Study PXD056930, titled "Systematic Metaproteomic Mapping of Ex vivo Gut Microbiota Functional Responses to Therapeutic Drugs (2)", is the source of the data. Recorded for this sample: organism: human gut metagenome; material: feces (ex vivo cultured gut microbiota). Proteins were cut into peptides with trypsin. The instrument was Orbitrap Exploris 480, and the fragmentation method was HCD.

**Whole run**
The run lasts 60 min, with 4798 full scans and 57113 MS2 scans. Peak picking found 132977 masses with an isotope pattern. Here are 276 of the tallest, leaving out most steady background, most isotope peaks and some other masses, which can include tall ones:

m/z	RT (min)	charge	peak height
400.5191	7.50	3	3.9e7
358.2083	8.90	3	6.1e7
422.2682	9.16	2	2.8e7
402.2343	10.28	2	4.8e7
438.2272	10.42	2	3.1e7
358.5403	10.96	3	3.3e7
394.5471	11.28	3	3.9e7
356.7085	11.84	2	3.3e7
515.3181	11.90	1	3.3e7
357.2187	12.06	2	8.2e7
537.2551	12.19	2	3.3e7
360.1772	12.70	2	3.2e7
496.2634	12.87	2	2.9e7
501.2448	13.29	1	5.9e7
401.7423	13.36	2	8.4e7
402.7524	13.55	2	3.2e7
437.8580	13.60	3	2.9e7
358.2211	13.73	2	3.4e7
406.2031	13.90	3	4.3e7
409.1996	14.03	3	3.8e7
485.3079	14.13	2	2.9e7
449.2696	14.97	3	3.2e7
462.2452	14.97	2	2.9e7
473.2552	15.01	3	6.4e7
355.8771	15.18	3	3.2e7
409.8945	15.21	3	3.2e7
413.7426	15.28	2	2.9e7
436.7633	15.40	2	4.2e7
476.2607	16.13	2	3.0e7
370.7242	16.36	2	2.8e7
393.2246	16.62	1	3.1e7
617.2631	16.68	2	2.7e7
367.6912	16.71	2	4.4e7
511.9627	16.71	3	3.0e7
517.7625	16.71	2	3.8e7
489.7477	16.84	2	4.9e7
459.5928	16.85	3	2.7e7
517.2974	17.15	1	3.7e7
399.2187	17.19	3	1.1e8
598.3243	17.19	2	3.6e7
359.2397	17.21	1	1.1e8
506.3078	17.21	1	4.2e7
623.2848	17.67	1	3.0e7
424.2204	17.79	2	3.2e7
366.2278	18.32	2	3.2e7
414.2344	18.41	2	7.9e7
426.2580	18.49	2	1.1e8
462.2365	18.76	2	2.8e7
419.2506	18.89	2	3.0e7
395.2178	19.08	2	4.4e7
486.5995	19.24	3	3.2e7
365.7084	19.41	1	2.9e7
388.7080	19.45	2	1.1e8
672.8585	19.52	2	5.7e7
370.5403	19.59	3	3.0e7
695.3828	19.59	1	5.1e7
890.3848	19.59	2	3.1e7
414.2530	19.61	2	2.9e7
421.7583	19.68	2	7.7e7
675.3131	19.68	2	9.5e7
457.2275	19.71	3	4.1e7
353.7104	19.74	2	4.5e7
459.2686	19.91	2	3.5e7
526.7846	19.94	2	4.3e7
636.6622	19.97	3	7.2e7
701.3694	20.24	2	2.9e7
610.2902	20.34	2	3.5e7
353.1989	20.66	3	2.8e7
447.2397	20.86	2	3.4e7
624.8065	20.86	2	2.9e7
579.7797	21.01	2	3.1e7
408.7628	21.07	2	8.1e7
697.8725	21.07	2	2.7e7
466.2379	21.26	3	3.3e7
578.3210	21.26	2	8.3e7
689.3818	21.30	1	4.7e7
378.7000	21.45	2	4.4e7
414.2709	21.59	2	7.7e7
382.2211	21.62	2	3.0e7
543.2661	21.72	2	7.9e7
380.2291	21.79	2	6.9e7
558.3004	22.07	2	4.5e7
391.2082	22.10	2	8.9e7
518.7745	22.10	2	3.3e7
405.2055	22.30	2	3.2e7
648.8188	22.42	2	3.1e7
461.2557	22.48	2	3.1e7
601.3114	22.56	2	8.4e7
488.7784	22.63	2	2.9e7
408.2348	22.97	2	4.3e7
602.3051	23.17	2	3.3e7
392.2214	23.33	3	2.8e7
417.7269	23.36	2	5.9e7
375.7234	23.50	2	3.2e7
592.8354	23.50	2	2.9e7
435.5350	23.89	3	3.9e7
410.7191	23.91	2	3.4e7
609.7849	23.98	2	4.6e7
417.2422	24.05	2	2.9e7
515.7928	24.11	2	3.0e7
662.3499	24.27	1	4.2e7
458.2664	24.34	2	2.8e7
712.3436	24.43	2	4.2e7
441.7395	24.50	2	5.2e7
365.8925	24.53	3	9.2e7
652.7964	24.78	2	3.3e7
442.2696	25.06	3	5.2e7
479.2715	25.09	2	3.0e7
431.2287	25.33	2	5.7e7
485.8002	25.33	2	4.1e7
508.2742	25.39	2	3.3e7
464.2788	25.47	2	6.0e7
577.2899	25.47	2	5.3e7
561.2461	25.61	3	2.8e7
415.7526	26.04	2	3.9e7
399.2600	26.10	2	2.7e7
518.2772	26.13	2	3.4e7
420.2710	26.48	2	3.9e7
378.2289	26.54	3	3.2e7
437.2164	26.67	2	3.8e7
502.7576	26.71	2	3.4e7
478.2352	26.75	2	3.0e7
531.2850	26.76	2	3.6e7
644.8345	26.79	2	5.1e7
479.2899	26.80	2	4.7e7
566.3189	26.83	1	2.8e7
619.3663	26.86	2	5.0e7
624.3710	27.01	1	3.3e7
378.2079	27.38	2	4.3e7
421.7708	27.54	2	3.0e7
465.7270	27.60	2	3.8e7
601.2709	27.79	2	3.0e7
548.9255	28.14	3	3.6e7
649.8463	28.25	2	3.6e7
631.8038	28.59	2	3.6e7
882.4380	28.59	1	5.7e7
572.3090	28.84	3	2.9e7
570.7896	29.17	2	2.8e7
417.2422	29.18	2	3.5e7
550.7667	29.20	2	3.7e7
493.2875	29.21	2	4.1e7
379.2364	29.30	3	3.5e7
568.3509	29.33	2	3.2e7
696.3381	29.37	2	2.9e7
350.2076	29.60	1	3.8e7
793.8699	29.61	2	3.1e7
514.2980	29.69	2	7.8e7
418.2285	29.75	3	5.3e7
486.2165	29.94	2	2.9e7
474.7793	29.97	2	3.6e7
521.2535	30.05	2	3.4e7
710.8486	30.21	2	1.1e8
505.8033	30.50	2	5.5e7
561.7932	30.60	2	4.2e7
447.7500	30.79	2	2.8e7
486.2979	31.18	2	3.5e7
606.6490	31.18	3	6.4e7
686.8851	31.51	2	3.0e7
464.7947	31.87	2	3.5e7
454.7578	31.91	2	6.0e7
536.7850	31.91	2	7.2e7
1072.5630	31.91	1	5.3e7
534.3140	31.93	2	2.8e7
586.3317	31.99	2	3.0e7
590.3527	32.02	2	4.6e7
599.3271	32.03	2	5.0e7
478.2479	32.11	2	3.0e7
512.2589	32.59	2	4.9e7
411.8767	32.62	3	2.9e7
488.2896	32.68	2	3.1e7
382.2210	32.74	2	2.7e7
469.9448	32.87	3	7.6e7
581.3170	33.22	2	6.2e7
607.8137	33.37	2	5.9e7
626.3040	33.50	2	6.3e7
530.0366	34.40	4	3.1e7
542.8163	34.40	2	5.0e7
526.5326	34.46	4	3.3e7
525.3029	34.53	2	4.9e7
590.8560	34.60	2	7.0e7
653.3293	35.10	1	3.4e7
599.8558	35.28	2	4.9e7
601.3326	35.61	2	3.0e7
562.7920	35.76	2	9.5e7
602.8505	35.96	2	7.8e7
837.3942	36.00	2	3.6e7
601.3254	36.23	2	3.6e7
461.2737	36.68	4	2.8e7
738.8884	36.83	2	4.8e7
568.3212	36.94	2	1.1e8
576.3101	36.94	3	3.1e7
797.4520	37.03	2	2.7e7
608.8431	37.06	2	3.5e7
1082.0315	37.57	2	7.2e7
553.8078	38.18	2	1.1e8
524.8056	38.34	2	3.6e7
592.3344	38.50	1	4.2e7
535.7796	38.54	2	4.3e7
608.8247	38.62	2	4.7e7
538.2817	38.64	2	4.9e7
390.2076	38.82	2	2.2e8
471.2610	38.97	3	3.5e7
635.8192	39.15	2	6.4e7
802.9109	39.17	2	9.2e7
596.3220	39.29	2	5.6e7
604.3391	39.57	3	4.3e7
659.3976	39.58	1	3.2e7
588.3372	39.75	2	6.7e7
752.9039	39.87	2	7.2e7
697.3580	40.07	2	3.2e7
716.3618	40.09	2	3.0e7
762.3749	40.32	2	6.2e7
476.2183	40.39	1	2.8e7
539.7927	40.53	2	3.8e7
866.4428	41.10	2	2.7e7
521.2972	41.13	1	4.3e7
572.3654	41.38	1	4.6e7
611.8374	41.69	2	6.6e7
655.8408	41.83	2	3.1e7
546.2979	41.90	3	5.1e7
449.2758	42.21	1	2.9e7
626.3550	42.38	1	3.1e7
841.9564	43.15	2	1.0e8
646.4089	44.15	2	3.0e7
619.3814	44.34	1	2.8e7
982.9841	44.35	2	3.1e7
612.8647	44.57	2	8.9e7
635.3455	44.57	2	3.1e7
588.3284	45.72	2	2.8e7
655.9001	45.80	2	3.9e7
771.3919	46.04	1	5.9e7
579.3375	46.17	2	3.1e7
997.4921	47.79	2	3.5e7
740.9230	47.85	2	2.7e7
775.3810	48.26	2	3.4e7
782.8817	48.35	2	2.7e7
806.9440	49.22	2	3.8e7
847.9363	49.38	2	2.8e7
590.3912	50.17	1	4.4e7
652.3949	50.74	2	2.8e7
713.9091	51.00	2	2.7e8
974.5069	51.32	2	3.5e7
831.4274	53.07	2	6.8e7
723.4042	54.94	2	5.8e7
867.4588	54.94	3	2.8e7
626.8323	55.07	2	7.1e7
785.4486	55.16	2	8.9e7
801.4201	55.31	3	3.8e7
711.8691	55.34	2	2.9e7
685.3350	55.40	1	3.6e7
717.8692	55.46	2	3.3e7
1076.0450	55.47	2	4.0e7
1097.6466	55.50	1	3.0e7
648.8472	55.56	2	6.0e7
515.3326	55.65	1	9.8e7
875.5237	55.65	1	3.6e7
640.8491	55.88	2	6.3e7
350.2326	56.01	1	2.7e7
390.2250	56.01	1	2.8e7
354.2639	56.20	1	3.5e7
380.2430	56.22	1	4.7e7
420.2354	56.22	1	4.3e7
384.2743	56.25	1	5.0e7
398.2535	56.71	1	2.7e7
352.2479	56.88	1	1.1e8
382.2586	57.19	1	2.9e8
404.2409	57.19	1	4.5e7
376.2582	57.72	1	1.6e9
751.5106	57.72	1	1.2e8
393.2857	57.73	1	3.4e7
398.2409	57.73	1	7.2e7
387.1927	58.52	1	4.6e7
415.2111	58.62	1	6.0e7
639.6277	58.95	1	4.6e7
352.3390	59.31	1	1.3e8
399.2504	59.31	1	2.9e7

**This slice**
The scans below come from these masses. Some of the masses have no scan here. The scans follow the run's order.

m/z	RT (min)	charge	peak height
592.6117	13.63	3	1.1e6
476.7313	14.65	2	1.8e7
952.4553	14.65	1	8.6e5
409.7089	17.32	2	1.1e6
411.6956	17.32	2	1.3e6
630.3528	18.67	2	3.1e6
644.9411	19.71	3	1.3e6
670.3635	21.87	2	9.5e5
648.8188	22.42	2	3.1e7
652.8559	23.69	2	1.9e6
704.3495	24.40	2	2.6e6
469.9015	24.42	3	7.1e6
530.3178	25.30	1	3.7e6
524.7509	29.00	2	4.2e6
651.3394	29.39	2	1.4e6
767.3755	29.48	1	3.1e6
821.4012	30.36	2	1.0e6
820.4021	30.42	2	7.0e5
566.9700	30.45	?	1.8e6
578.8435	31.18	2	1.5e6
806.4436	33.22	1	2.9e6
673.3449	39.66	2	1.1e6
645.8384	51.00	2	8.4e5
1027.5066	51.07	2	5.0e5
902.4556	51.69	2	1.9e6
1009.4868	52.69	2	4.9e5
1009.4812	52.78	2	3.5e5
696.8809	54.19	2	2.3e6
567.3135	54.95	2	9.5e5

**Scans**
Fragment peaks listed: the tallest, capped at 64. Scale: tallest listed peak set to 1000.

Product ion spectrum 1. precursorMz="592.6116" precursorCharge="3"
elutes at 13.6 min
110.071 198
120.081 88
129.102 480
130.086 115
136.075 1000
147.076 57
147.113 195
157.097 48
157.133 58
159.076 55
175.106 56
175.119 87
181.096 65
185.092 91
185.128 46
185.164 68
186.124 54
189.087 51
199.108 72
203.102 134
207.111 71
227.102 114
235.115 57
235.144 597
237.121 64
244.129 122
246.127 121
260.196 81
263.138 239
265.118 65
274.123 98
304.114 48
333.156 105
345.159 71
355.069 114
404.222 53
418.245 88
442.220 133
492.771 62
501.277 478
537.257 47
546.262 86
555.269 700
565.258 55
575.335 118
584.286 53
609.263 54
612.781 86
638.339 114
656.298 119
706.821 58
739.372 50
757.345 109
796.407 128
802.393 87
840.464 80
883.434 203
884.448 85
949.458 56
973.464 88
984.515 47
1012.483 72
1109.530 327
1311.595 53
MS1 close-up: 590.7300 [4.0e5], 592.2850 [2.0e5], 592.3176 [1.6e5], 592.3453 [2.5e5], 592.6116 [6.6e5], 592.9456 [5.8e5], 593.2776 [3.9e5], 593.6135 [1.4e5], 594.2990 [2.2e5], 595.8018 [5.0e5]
Ion assignments:
| m/z | ion |
|---|---|
| 110.071 | imm. H |
| 136.075 | imm. Y |
| 157.097 | int. PS-CO |
| 159.076 | int. GT |
| 175.106 | int. TT-CO |
| 175.119 | y1+ |
| 185.092 | int. PS |
| 189.087 | int. TS |
| 199.108 | int. PE-CO |
| 203.102 | int. TT |
| 227.102 | int. PE |
| 235.144 | a2+ |
| 237.121 | int. YT-CO |
| 263.138 | b2+ |
| 265.118 | int. YT |
| 304.114 | int. TSD |
| 404.222 | y4+ |
| 442.220 | y9++ |
| 501.277 | y5+ |
| 546.262 | y11-H2O++ |
| 555.269 | y11++ |
| 609.263 | int. PESGTH |
| 612.781 | y12++ |
| 638.339 | y6+ |
| 656.298 | y13++ |
| 706.821 | y14++ |
| 739.372 | y7+ |
| 757.345 | y15++ |
| 796.407 | y8+ |
| 883.434 | y9+ |
| 1012.483 | y10+ |
| 1109.530 | y11+ |
| 1311.595 | y13+ |
Hits: {"VYTTSDPESGTHPSAAR": "near certain"}

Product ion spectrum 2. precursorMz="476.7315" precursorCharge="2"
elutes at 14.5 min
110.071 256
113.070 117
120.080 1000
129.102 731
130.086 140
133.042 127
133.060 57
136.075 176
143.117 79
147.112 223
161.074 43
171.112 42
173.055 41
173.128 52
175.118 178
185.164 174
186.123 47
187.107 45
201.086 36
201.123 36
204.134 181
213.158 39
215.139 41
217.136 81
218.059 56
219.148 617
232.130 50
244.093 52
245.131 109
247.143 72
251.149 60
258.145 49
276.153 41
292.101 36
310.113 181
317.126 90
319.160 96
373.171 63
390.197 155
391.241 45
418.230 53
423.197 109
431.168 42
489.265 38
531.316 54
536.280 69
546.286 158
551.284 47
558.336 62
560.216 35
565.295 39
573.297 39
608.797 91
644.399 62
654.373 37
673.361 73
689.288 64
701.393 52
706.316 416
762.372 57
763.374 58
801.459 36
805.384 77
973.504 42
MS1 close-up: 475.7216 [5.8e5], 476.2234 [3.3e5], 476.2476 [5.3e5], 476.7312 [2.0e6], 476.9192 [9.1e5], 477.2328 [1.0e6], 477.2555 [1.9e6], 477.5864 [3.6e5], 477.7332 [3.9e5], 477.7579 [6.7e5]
Ion assignments:
| m/z | ion |
|---|---|
| 120.080 | imm. F |
| 129.102 | y1-H2O+ |
| 130.086 | y1-NH3+ |
| 133.042 | imm. C(cam) |
| 147.112 | y1+ |
| 218.059 | int. C(cam)G |
| 219.148 | a2+ |
| 244.093 | int. NE |
| 247.143 | b2+ |
| 258.145 | y2-H2O+ |
| 276.153 | y2+ |
| 317.126 | int. VC(cam)G |
| 373.171 | y3-NH3+ |
| 390.197 | y3+ |
| 431.168 | int. C(cam)GVN |
| 489.265 | y4+ |
| 546.286 | y5+ |
| 689.288 | y6-NH3+ |
| 706.316 | y6+ |
| 805.384 | y7+ |
Hits: {"FVC(cam)GVNEK": "near certain"}

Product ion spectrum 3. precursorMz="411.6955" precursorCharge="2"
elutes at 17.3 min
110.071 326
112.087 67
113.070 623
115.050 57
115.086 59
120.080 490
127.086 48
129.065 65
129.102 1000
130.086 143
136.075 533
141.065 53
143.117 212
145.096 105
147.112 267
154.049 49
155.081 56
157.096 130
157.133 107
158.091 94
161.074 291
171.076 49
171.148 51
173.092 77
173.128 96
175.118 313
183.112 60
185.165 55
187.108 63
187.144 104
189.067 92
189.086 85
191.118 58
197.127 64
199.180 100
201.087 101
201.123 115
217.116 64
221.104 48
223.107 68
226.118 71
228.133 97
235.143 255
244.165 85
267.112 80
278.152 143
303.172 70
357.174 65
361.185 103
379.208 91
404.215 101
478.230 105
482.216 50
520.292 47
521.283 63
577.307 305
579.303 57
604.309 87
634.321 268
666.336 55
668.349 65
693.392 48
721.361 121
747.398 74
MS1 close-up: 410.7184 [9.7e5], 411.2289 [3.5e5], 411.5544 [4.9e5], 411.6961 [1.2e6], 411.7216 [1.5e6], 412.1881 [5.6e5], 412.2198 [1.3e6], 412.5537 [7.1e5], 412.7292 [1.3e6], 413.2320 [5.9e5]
Ion assignments:
| m/z | ion |
|---|---|
| 129.102 | y1-H2O+ |
| 130.086 | y1-NH3+ |
| 147.112 | y1+ |
| 161.074 | a2+ |
| 189.067 | b2+ |
| 278.152 | y2+ |
| 478.230 | y4+ |
| 634.321 | y6+ |
Hits: {"GMGVAEMK": "very likely"}

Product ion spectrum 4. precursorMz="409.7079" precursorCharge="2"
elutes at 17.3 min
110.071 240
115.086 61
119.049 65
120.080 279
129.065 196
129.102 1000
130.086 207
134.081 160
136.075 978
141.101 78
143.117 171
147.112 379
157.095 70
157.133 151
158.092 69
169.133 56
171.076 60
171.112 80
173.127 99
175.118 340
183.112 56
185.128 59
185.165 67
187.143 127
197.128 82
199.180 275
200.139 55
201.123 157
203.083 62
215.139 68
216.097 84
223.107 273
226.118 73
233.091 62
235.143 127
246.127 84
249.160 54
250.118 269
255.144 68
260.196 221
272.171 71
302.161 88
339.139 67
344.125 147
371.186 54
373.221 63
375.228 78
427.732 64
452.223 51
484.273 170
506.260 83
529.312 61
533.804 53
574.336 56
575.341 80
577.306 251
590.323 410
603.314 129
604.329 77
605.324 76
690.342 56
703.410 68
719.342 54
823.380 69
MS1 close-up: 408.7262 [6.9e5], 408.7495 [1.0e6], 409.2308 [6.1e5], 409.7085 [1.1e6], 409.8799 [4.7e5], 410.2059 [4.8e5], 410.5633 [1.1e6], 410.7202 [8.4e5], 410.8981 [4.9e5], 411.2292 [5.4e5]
Ion assignments:
| m/z | ion |
|---|---|
| 129.065 | b2+ |
| 129.102 | y1-H2O+ |
| 130.086 | y1-NH3+ |
| 147.112 | y1+ |
| 216.097 | b3+ |
| 260.196 | y2+ |
| 302.161 | y5++ |
| 506.260 | y4+ |
| 603.314 | y5+ |
| 690.342 | y6+ |
Hits: {"GASPMDIK": "near certain"}

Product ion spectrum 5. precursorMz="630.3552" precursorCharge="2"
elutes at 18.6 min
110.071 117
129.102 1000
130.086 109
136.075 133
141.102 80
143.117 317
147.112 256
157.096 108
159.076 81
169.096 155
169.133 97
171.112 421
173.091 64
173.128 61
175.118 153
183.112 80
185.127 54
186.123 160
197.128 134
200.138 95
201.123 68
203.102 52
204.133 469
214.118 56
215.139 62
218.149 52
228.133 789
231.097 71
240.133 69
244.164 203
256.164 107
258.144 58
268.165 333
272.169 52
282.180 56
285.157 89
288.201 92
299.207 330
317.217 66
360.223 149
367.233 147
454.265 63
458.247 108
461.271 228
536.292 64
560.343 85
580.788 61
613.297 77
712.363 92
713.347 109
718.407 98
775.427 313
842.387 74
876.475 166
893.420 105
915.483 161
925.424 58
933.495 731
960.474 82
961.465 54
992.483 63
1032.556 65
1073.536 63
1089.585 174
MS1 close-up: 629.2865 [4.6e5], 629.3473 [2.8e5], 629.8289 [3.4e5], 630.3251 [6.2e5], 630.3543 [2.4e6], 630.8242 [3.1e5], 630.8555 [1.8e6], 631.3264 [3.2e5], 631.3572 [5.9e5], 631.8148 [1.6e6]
Ion assignments:
| m/z | ion |
|---|---|
| 129.102 | y1-H2O+ |
| 130.086 | y1-NH3+ |
| 143.117 | a2+ |
| 147.112 | y1+ |
| 157.096 | int. GV |
| 159.076 | int. GT |
| 171.112 | b2+ |
| 173.128 | int. TV-CO |
| 183.112 | int. TV-H2O |
| 186.123 | y2-H2O+ |
| 200.138 | a3+ |
| 201.123 | int. TV |
| 204.133 | y2+ |
| 214.118 | int. GVG |
| 228.133 | b3+ |
| 240.133 | int. VGT-H2O |
| 258.144 | int. VGT |
| 285.157 | int. AGVG |
| 360.223 | y4+ |
| 458.247 | y11-H2O++ |
| 461.271 | y5+ |
| 536.292 | y13-H2O++ |
| 560.343 | y6+ |
| 718.407 | y8+ |
| 775.427 | y9+ |
| 876.475 | y10+ |
| 915.483 | y11-H2O+ |
| 933.495 | y11+ |
| 1032.556 | y12+ |
| 1089.585 | y13+ |
Hits: {"VAGVGTGGTVTGVGK": "near certain"}

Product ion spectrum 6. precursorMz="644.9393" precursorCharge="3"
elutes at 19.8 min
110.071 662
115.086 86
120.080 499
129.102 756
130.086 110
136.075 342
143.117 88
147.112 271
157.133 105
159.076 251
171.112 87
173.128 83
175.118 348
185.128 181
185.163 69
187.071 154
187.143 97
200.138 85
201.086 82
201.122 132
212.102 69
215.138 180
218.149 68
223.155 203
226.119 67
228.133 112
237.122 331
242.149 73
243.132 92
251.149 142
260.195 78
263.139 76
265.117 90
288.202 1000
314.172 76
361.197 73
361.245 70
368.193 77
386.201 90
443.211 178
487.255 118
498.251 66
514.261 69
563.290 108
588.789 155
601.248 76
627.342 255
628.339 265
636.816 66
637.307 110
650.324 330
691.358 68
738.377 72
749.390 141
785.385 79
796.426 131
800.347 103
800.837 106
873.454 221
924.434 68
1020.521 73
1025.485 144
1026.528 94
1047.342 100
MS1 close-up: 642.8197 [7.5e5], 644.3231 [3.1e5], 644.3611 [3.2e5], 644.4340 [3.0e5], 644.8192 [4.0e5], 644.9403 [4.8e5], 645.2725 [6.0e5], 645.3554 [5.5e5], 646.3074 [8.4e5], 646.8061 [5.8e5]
Ion assignments:
| m/z | ion |
|---|---|
| 110.071 | imm. H |
| 120.080 | imm. F |
| 136.075 | imm. Y |
| 159.076 | a2+ |
| 175.118 | y1+ |
| 187.071 | b2+ |
| 487.255 | y4+ |
| 650.324 | y5+ |
| 749.390 | y6+ |
| 800.347 | y14++ |
Hits: {"DAFGSHDDSDHVYNTPR": "very likely"}

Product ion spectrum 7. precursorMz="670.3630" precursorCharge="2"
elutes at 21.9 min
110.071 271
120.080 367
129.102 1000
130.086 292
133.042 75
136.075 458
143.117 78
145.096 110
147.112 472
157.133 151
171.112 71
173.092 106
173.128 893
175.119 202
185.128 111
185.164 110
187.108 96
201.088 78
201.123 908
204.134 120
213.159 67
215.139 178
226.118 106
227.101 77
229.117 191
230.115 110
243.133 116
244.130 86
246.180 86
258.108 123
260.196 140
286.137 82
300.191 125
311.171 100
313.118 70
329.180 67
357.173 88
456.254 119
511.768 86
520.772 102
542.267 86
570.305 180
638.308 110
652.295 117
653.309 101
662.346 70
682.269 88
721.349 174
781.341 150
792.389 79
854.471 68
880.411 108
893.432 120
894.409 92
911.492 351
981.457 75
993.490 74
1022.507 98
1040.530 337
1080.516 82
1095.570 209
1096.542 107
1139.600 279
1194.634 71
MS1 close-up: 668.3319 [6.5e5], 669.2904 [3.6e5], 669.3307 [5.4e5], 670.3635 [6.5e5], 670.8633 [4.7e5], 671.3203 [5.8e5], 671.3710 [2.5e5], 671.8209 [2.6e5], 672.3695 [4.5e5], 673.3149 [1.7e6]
Ion assignments:
| m/z | ion |
|---|---|
| 110.071 | imm. H |
| 129.102 | y1-H2O+ |
| 130.086 | y1-NH3+ |
| 147.112 | y1+ |
| 173.128 | a2+ |
| 185.164 | int. IV-CO |
| 201.123 | b2+ |
| 213.159 | int. IV |
| 229.117 | int. VE |
| 260.196 | y2+ |
| 286.137 | int. VEG |
| 300.191 | b3+ |
| 456.254 | y9++ |
| 511.768 | y10-H2O++ |
| 520.772 | y10++ |
| 570.305 | y11++ |
| 854.471 | y8+ |
| 911.492 | y9+ |
| 981.457 | b10+ |
| 1022.507 | y10-H2O+ |
| 1040.530 | y10+ |
| 1080.516 | b11+ |
| 1139.600 | y11+ |
Hits: {"SIVEGGSHDVVLK": "near certain"}

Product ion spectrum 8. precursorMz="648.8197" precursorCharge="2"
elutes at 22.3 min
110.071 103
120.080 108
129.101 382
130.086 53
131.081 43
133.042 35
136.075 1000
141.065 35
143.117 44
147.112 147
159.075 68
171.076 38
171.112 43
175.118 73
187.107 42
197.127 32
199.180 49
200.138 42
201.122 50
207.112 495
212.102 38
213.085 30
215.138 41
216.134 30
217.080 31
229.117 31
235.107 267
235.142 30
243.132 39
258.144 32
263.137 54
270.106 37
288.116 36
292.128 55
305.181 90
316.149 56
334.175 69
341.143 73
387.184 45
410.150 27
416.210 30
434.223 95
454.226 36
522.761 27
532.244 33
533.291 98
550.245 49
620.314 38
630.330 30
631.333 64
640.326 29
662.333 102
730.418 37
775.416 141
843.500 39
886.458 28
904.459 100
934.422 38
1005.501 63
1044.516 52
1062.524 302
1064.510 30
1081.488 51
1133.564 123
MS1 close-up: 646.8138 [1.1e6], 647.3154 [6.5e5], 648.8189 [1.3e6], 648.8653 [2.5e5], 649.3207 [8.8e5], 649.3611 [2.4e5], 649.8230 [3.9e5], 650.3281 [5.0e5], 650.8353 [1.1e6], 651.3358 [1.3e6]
Ion assignments:
| m/z | ion |
|---|---|
| 129.101 | y1-H2O+ |
| 130.086 | y1-NH3+ |
| 131.081 | int. GT-CO |
| 136.075 | imm. Y |
| 141.065 | int. GT-H2O |
| 147.112 | y1+ |
| 159.075 | int. GT |
| 201.122 | int. EV-CO |
| 207.112 | a2+ |
| 215.138 | int. EL-CO |
| 229.117 | int. EV |
| 235.107 | b2+ |
| 243.132 | int. EL |
| 270.106 | int. GTE-H2O |
| 288.116 | int. GTE |
| 292.128 | b3+ |
| 305.181 | y3+ |
| 387.184 | int. VEGT |
| 416.210 | y4-H2O+ |
| 434.223 | y4+ |
| 522.761 | y10-H2O++ |
| 533.291 | y5+ |
| 662.333 | y6+ |
| 775.416 | y7+ |
| 904.459 | y8+ |
| 1005.501 | y9+ |
| 1044.516 | y10-H2O+ |
| 1062.524 | y10+ |
| 1133.564 | y11+ |
Hits: {"YAGTELEVEGTK": "near certain"}

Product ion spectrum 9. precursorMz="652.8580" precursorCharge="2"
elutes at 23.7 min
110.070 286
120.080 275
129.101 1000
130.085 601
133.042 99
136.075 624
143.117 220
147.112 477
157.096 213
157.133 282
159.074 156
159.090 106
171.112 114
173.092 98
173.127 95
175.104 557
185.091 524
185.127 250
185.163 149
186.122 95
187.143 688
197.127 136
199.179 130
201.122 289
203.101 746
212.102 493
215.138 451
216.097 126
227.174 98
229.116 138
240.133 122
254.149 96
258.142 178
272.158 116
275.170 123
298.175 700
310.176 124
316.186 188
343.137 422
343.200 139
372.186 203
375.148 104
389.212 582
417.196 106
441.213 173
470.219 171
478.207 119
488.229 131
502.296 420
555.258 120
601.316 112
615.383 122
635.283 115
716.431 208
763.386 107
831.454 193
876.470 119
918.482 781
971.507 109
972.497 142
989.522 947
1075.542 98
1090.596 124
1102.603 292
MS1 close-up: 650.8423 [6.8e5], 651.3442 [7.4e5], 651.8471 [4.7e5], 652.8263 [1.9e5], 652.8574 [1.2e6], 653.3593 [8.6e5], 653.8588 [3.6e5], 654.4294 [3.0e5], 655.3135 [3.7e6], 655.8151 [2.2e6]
Ion assignments:
| m/z | ion |
|---|---|
| 129.101 | y1-H2O+ |
| 130.085 | y1-NH3+ |
| 147.112 | y1+ |
| 157.133 | int. IA-CO |
| 159.074 | int. AS |
| 175.104 | a2+ |
| 185.091 | b2-H2O+ |
| 185.127 | int. IA |
| 187.143 | int. TI-CO |
| 197.127 | int. TI-H2O |
| 199.179 | int. II-CO |
| 203.101 | b2+ |
| 215.138 | int. TI |
| 227.174 | int. II |
| 254.149 | int. IAS-H2O |
| 258.142 | y2-NH3+ |
| 272.158 | int. IAS |
| 275.170 | y2+ |
| 298.175 | b3-H2O+ |
| 316.186 | b3+ |
| 372.186 | y3-NH3+ |
| 375.148 | int. ASDT |
| 389.212 | y3+ |
| 417.196 | int. SDTI |
| 502.296 | y4+ |
| 615.383 | y5+ |
| 716.431 | y6+ |
| 831.454 | y7+ |
| 918.482 | y8+ |
| 971.507 | y9-H2O+ |
| 972.497 | y9-NH3+ |
| 989.522 | y9+ |
| 1102.603 | y10+ |
Hits: {"TTIASDTIINQK": "near certain"}

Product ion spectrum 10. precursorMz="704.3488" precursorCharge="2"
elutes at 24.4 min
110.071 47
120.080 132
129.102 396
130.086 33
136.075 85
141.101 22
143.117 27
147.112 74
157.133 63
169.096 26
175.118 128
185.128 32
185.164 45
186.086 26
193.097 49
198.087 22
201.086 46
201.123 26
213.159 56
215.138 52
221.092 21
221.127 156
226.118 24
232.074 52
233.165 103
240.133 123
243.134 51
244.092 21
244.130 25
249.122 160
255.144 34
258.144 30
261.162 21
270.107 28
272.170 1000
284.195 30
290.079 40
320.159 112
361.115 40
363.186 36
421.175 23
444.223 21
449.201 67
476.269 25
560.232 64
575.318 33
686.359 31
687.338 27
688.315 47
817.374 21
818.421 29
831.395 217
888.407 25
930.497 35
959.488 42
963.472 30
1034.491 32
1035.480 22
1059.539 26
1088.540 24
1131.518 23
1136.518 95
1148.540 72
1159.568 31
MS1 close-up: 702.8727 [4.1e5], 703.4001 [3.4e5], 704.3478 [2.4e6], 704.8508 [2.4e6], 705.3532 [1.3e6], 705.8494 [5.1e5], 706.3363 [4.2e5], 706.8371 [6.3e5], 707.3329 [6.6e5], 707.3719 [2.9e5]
Ion assignments:
| m/z | ion |
|---|---|
| 120.080 | imm. F |
| 141.101 | int. PA-CO |
| 169.096 | int. PA |
| 175.118 | y1+ |
| 201.086 | int. AE |
| 221.127 | a2+ |
| 240.133 | int. EK-H2O |
| 249.122 | b2+ |
| 255.144 | y2-NH3+ |
| 258.144 | int. EK |
| 272.170 | y2+ |
| 320.159 | b3+ |
| 449.201 | b4+ |
| 560.232 | int. PAEFD |
| 831.395 | y7+ |
| 959.488 | y8+ |
| 1088.540 | y9+ |
| 1136.518 | b10+ |
| 1159.568 | y10+ |
Hits: {"TFAEKPAEFDPR": "near certain"}

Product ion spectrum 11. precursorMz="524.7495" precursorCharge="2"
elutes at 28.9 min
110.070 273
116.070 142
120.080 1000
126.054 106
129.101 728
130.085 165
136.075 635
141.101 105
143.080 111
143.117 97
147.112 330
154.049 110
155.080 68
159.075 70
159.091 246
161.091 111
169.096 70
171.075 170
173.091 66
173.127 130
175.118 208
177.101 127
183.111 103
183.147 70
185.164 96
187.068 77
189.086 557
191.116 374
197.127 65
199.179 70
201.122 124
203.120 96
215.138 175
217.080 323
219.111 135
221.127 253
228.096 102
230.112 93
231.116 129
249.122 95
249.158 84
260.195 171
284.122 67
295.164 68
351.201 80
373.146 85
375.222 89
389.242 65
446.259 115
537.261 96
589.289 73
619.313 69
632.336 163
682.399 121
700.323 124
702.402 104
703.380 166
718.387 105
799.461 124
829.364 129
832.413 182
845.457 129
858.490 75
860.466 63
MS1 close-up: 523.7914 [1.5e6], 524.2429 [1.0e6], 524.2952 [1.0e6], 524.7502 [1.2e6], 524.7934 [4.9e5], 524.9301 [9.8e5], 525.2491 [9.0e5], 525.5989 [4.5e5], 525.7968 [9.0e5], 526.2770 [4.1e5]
Ion assignments:
| m/z | ion |
|---|---|
| 129.101 | y1-H2O+ |
| 130.085 | y1-NH3+ |
| 147.112 | y1+ |
| 159.091 | imm. W |
| 189.086 | a2+ |
| 217.080 | b2+ |
| 260.195 | y2+ |
| 373.146 | int. WAD |
| 375.222 | y3+ |
| 446.259 | y4+ |
| 632.336 | y5+ |
| 703.380 | y6+ |
| 832.413 | y7+ |
Hits: {"SEEAWADLK": "near certain"}

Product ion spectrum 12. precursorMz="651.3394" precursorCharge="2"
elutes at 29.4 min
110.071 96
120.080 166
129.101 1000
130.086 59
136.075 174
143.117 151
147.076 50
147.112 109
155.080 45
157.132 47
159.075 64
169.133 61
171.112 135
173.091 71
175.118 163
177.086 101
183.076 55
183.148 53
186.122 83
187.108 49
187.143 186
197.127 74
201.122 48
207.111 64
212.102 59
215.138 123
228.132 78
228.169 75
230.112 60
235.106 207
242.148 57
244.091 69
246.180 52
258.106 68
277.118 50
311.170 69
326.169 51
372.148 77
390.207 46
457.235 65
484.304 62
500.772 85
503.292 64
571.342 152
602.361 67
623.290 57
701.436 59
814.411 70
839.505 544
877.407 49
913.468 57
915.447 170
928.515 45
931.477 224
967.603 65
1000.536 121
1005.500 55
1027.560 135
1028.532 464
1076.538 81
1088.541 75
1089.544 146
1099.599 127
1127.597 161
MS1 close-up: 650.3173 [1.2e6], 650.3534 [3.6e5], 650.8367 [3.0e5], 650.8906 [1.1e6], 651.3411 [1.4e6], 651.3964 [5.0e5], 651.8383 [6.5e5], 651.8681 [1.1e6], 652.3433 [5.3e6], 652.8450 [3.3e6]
Ion assignments:
| m/z | ion |
|---|---|
| 173.091 | a2+ |
| 175.118 | y1+ |
| 183.076 | b2-H2O+ |
| 230.112 | a3+ |
| 258.106 | b3+ |
| 390.207 | y4+ |
| 457.235 | y9-H2O++ |
| 503.292 | y5+ |
| 602.361 | y6+ |
| 701.436 | y7+ |
| 913.468 | y9-H2O+ |
| 931.477 | y9+ |
Hits: {"EAGLN(deam)DVVLTGGR": "very likely"}

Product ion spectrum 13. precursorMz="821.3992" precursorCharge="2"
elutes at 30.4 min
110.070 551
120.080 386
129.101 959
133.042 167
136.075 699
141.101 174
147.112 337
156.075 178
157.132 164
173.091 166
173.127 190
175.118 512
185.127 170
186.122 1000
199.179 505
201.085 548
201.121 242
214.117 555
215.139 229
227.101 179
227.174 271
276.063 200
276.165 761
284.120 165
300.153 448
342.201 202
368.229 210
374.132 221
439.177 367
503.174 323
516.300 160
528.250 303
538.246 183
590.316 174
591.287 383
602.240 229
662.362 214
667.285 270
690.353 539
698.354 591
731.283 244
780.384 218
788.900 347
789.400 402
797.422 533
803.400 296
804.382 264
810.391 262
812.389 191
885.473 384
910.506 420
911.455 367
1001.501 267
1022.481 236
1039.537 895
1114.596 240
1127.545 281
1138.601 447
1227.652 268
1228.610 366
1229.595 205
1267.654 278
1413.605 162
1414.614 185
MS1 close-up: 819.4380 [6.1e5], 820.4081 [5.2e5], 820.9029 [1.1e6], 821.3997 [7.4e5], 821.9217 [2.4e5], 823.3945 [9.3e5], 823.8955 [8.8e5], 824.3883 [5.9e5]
Ion assignments:
| m/z | ion |
|---|---|
| 129.101 | y1-H2O+ |
| 133.042 | imm. C(cam) |
| 136.075 | imm. Y |
| 147.112 | y1+ |
| 199.179 | a2+ |
| 227.174 | b2+ |
| 342.201 | b3+ |
| 590.316 | y5+ |
| 810.391 | y7+ |
| 812.389 | prec-NH3++ |
| 911.455 | y8+ |
| 1022.481 | y9-H2O+ |
| 1414.614 | y12+ |
Hits: {"ILDC(cam)VQ(deam)TGYTLNDK selected as M+1": "toss-up", "ILDC(cam)VQTGYTLNDK selected as M+2": "long shot"}

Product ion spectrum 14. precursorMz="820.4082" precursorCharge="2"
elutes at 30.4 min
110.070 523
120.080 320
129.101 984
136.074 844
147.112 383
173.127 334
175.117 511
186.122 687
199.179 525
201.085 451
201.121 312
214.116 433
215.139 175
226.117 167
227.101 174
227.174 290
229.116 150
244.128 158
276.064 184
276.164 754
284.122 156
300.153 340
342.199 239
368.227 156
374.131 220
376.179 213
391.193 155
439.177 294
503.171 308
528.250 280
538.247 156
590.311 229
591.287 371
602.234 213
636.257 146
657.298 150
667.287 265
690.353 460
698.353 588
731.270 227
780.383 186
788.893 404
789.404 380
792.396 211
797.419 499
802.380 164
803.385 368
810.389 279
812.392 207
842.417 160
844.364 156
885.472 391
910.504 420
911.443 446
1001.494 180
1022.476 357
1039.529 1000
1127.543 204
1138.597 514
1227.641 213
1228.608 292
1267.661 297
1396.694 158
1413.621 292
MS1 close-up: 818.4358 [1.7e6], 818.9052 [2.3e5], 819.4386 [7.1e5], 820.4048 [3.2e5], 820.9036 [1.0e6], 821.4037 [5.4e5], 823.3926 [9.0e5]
Ion assignments:
| m/z | ion |
|---|---|
| 129.101 | y1-H2O+ |
| 136.074 | imm. Y |
| 147.112 | y1+ |
| 199.179 | a2+ |
| 227.174 | b2+ |
| 244.128 | y2-H2O+ |
| 342.199 | b3+ |
| 376.179 | y3+ |
| 590.311 | y5+ |
| 810.389 | y7+ |
| 812.392 | b7-H2O+ |
| 911.443 | y8+ |
| 1022.476 | y9-NH3+ |
| 1413.621 | y12+ |
Hits: {"ILDC(cam)VQTGYTLNDK": "near certain"}

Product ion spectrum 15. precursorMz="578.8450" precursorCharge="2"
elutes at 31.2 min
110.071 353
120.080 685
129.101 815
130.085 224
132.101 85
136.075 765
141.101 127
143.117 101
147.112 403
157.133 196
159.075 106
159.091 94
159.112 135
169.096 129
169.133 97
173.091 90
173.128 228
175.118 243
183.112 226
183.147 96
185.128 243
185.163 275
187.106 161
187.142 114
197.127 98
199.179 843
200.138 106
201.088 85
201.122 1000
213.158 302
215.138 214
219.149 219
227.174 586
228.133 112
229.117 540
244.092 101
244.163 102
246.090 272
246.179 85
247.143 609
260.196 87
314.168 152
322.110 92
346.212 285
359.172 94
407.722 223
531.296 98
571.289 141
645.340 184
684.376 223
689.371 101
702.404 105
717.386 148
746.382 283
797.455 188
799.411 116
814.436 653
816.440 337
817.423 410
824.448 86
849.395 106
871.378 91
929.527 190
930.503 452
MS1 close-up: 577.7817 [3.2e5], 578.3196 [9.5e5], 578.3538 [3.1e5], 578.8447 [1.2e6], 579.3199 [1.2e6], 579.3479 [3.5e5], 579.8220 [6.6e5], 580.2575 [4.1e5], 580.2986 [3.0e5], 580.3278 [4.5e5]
Ion assignments:
| m/z | ion |
|---|---|
| 129.101 | y1-H2O+ |
| 130.085 | y1-NH3+ |
| 147.112 | y1+ |
| 199.179 | a2+ |
| 227.174 | b2+ |
| 246.179 | y2+ |
| 531.296 | y5+ |
| 571.289 | y6-NH3+ |
| 645.340 | y7+ |
| 746.382 | y8+ |
| 799.411 | y9-H2O+ |
| 817.423 | y9+ |
| 930.503 | y10+ |
Hits: {"LILATGGPGMVK": "very likely", "IILATGGPGMVK": "long shot"}

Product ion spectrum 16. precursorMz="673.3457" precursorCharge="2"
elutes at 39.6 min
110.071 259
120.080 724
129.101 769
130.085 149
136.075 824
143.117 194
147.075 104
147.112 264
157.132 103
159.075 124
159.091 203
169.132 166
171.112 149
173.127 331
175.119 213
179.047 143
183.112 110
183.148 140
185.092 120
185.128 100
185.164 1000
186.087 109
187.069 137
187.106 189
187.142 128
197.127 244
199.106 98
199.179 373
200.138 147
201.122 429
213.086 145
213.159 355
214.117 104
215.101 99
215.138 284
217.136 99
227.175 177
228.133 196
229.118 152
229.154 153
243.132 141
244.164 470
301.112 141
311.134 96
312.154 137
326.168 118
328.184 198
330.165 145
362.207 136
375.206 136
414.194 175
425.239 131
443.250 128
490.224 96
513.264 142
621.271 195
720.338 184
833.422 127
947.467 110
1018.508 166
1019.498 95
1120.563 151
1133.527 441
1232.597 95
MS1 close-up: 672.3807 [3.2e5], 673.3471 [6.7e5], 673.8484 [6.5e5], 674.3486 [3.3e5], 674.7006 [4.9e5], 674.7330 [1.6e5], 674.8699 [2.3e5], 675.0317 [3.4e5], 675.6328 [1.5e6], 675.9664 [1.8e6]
Ion assignments:
| m/z | ion |
|---|---|
| 129.101 | y1-H2O+ |
| 130.085 | y1-NH3+ |
| 147.112 | y1+ |
| 185.164 | a2+ |
| 213.159 | b2+ |
| 244.164 | y2+ |
| 301.112 | int. DAN |
| 328.184 | b3+ |
| 375.206 | y3+ |
| 414.194 | int. DANL |
| 513.264 | b5+ |
| 621.271 | y5+ |
| 720.338 | y6+ |
| 833.422 | y7+ |
| 947.467 | y8+ |
| 1018.508 | y9+ |
| 1133.527 | y10+ |
| 1232.597 | y11+ |
Hits: {"IVDANLVMDMPK": "near certain"}

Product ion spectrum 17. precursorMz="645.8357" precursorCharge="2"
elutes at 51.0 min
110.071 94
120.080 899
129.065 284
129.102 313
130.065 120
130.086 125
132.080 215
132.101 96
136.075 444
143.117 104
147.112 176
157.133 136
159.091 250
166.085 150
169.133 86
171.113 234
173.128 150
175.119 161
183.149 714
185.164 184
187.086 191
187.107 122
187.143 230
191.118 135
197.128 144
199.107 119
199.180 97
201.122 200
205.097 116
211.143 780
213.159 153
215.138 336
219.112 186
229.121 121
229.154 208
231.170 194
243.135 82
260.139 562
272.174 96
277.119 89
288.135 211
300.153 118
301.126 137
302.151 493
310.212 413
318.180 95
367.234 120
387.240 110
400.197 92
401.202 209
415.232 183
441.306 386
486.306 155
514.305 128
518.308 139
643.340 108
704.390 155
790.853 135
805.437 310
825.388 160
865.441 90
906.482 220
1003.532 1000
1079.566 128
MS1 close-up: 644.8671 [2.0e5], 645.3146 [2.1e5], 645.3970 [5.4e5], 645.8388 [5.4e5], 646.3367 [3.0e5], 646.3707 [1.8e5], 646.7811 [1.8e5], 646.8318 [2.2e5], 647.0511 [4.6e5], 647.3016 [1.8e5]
Ion assignments:
| m/z | ion |
|---|---|
| 120.080 | imm. F |
| 159.091 | imm. W |
| 175.119 | y1+ |
| 260.139 | a2+ |
| 272.174 | y2+ |
| 288.135 | b2+ |
| 300.153 | int. PTT |
| 518.308 | y4+ |
| 704.390 | y5+ |
| 805.437 | y6+ |
| 906.482 | y7+ |
| 1003.532 | y8+ |
Hits: {"TWPTTWFVPR": "near certain"}

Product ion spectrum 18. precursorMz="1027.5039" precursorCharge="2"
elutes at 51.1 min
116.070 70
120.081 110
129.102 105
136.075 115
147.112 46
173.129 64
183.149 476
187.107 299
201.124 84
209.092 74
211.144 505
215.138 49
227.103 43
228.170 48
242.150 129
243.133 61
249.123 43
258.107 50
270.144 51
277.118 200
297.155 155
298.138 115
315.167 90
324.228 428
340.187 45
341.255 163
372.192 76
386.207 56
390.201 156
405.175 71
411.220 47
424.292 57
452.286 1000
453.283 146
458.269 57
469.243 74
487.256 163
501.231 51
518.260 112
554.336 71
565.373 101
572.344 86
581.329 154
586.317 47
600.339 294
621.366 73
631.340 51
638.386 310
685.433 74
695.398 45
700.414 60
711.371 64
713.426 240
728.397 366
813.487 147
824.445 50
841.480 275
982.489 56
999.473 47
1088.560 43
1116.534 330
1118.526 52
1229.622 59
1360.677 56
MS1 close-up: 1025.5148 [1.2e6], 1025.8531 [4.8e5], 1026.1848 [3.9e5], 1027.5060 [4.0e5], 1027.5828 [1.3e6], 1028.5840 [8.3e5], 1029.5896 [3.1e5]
Ion assignments:
| m/z | ion |
|---|---|
| 129.102 | y1-H2O+ |
| 136.075 | imm. Y |
| 147.112 | y1+ |
| 173.129 | a2+ |
| 201.124 | b2+ |
| 270.144 | b3-H2O+ |
| 1116.534 | y9+ |
| 1229.622 | y10+ |
| 1360.677 | y11+ |
Hits: {"TVSVGSYMIPLLQENC(cam)DK": "very likely"}

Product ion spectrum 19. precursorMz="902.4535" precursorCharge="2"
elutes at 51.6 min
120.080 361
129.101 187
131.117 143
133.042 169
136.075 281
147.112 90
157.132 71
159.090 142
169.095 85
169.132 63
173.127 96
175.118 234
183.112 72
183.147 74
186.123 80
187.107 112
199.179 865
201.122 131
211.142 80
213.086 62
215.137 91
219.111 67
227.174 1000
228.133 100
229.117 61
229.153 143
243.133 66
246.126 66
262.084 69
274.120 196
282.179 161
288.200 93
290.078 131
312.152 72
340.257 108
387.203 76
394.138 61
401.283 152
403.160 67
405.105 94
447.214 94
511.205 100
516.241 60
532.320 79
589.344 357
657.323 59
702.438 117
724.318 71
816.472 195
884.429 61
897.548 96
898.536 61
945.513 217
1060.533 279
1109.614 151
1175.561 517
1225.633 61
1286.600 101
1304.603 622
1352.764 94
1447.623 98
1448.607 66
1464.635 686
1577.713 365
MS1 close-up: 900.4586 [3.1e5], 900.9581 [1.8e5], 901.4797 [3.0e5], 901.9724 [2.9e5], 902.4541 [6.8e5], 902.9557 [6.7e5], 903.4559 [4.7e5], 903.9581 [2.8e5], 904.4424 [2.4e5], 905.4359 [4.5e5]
Ion assignments:
| m/z | ion |
|---|---|
| 133.042 | imm. C(cam) |
| 175.118 | y1+ |
| 199.179 | a2+ |
| 227.174 | b2+ |
| 228.133 | int. NL |
| 246.126 | int. LC(cam)-CO |
| 262.084 | int. C(cam)E-CO |
| 274.120 | int. LC(cam) |
| 288.200 | y2+ |
| 290.078 | int. C(cam)E |
| 340.257 | b3+ |
| 387.203 | int. LLC(cam) |
| 401.283 | y3+ |
| 403.160 | int. LC(cam)E |
| 405.105 | int. C(cam)ED |
| 516.241 | int. LLC(cam)E |
| 532.320 | y4+ |
| 589.344 | y5+ |
| 816.472 | y7+ |
| 945.513 | y8+ |
| 1060.533 | y9+ |
| 1175.561 | y10+ |
| 1286.600 | y11-H2O+ |
| 1304.603 | y11+ |
| 1464.635 | y12+ |
| 1577.713 | y13+ |
Hits: {"ILLC(cam)EDDENLGMLLR": "near certain"}

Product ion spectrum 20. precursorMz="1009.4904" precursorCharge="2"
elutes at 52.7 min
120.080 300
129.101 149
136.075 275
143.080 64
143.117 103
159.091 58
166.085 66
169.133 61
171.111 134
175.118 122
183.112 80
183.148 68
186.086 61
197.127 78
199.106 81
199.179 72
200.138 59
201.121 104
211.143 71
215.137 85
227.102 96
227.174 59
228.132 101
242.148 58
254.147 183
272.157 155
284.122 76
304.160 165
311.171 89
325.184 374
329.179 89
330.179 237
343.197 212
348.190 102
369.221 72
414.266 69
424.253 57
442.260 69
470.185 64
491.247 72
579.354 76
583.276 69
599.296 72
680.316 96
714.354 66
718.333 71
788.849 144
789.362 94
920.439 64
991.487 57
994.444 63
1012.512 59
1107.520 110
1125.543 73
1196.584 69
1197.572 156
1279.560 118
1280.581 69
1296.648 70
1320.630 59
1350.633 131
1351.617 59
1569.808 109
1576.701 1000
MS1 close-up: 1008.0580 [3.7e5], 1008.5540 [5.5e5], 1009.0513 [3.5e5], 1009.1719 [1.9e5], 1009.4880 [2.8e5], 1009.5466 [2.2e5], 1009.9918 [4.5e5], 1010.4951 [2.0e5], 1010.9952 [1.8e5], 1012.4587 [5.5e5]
Ion assignments:
| m/z | ion |
|---|---|
| 120.080 | imm. F |
| 143.117 | a2+ |
| 169.133 | int. VP-CO |
| 171.111 | b2+ |
| 175.118 | y1+ |
| 197.127 | int. VP |
| 199.106 | int. PE-CO |
| 215.137 | int. LT |
| 227.102 | int. PE |
| 254.147 | b3-H2O+ |
| 272.157 | b3+ |
| 304.160 | y2+ |
| 325.184 | b4-H2O+ |
| 343.197 | b4+ |
| 414.266 | a5+ |
| 424.253 | b5-H2O+ |
| 442.260 | b5+ |
| 470.185 | int. PEAGD |
| 718.333 | y6+ |
| 788.849 | y14++ |
| 994.444 | y8+ |
| 1107.520 | y9+ |
| 1279.560 | y11+ |
| 1350.633 | y12+ |
| 1576.701 | y14+ |
Hits: {"GLTAVPEAGDLFEAVEDER": "near certain"}

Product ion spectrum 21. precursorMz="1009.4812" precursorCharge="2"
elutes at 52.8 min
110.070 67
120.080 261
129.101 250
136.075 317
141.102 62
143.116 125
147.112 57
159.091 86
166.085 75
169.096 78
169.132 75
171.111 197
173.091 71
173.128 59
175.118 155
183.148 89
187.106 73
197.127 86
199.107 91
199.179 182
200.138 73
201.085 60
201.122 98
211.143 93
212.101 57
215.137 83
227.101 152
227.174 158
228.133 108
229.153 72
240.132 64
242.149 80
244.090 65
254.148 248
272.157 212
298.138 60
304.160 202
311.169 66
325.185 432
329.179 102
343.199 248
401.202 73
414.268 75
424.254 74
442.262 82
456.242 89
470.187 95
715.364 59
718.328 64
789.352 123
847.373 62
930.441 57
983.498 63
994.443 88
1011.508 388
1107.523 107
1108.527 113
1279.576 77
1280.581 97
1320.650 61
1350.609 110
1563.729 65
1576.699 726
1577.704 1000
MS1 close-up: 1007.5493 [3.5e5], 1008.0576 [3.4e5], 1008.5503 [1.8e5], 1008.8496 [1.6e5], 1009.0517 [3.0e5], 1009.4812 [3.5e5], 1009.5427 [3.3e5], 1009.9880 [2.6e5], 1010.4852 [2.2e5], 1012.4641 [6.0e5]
Same precursor as scan 20 and at about the same time. Shared peaks include scan 20's y1+, y2+, y6+, y8+, y9+, y11+, y12+ and y14+.
Ion assignments:
| m/z | ion |
|---|---|
| 120.080 | imm. F |
| 143.116 | a2+ |
| 171.111 | b2+ |
| 175.118 | y1+ |
| 244.090 | int. AGD |
| 254.148 | b3-H2O+ |
| 272.157 | b3+ |
| 298.138 | int. PEA |
| 304.160 | y2+ |
| 325.185 | b4-H2O+ |
| 343.199 | b4+ |
| 414.268 | a5+ |
| 424.254 | b5-H2O+ |
| 442.262 | b5+ |
| 470.187 | int. PEAGD |
| 718.328 | y6+ |
| 847.373 | y7+ |
| 994.443 | y8+ |
| 1107.523 | y9+ |
| 1108.527 | y9+ isotope |
| 1279.576 | y11+ |
| 1280.581 | y11+ isotope |
| 1350.609 | y12+ |
| 1576.699 | y14+ |
| 1577.704 | y14+ isotope |
Hits: {"GLTAVPEAGDLFEAVEDER": "very likely"}

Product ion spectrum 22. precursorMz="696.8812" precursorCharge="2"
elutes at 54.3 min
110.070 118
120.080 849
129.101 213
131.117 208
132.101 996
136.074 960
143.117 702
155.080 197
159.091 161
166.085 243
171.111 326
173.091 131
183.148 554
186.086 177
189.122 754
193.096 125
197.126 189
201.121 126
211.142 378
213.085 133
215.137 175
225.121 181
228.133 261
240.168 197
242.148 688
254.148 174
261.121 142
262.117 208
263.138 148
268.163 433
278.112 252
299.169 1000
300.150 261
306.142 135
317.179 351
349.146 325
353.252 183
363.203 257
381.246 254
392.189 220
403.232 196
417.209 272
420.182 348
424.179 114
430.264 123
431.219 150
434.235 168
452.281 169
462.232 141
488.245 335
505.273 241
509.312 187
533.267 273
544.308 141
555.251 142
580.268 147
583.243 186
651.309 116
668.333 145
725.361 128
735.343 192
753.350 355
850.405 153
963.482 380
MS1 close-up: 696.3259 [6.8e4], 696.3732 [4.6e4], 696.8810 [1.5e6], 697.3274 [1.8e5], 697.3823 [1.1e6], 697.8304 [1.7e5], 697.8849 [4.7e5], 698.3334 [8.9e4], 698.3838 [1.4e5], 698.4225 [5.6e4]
Ion assignments:
| m/z | ion |
|---|---|
| 132.101 | y1+ |
| 136.074 | imm. Y |
| 143.117 | a2+ |
| 171.111 | b2+ |
| 189.122 | y2+ |
| 228.133 | b3+ |
| 268.163 | int. GPI |
| 278.112 | int. GGY |
| 299.169 | y3-H2O+ |
| 300.150 | y3-NH3+ |
| 306.142 | int. YAA |
| 317.179 | y3+ |
| 349.146 | int. GGYA |
| 381.246 | int. GPIL |
| 430.264 | y4+ |
| 434.235 | a5+ |
| 452.281 | int. PILQ |
| 462.232 | b5+ |
| 505.273 | a6+ |
| 533.267 | b6+ |
| 735.343 | b8-H2O+ |
| 753.350 | b8+ |
| 850.405 | b9+ |
| 963.482 | b10+ |
Hits: {"LGGYAAYGPILQGL": "near certain"}

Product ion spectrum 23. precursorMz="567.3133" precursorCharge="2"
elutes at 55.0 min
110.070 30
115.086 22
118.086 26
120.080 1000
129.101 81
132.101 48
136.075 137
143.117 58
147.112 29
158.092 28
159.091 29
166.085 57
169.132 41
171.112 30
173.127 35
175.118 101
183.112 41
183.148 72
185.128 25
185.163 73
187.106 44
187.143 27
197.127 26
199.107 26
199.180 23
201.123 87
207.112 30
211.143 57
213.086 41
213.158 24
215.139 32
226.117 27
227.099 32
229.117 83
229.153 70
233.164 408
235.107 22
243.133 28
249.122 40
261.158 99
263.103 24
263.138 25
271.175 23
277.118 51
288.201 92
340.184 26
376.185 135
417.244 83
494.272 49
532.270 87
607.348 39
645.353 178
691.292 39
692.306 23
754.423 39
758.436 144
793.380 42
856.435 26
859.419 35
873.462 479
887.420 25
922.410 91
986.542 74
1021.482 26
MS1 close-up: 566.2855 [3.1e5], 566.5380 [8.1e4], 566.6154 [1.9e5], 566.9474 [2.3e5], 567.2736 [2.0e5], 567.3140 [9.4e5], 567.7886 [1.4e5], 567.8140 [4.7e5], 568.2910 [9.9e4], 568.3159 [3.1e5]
Ion assignments:
| m/z | ion |
|---|---|
| 120.080 | imm. F |
| 158.092 | y1-NH3+ |
| 175.118 | y1+ |
| 201.123 | int. LD-CO |
| 215.139 | int. EL-CO |
| 229.117 | int. LD |
| 233.164 | a2+ |
| 243.133 | int. EL |
| 261.158 | b2+ |
| 271.175 | y2-NH3+ |
| 288.201 | y2+ |
| 376.185 | b3+ |
| 417.244 | y3+ |
| 532.270 | y4+ |
| 645.353 | y5+ |
| 758.436 | y6+ |
| 856.435 | y7-NH3+ |
| 873.462 | y7+ |
| 986.542 | y8+ |
Hits: {"FLDILDELR": "near certain"}

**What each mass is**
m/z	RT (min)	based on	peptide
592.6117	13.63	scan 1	VYTTSDPESGTHPSAAR
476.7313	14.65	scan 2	FVC(cam)GVNEK
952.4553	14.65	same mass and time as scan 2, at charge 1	FVC(cam)GVNEK
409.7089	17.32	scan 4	GASPMDIK
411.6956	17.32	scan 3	GMGVAEMK
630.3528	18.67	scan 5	VAGVGTGGTVTGVGK
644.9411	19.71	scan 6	DAFGSHDDSDHVYNTPR
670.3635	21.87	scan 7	SIVEGGSHDVVLK
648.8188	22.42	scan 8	YAGTELEVEGTK
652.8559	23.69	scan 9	TTIASDTIINQK
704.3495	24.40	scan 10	TFAEKPAEFDPR
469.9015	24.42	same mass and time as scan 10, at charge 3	TFAEKPAEFDPR
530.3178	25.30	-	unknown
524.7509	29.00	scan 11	SEEAWADLK
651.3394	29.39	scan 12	EAGLN(deam)DVVLTGGR
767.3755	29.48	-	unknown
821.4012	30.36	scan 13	ILDC(cam)VQ(deam)TGYTLNDK selected as M+1 (uncertain)
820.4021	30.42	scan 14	ILDC(cam)VQTGYTLNDK
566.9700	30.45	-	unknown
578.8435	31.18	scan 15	LILATGGPGMVK
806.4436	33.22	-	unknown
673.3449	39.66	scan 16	IVDANLVMDMPK
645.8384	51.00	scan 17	TWPTTWFVPR
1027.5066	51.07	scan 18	TVSVGSYMIPLLQENC(cam)DK
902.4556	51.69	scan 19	ILLC(cam)EDDENLGMLLR
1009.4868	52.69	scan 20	GLTAVPEAGDLFEAVEDER
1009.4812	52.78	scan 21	GLTAVPEAGDLFEAVEDER
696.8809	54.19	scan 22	LGGYAAYGPILQGL
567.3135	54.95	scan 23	FLDILDELR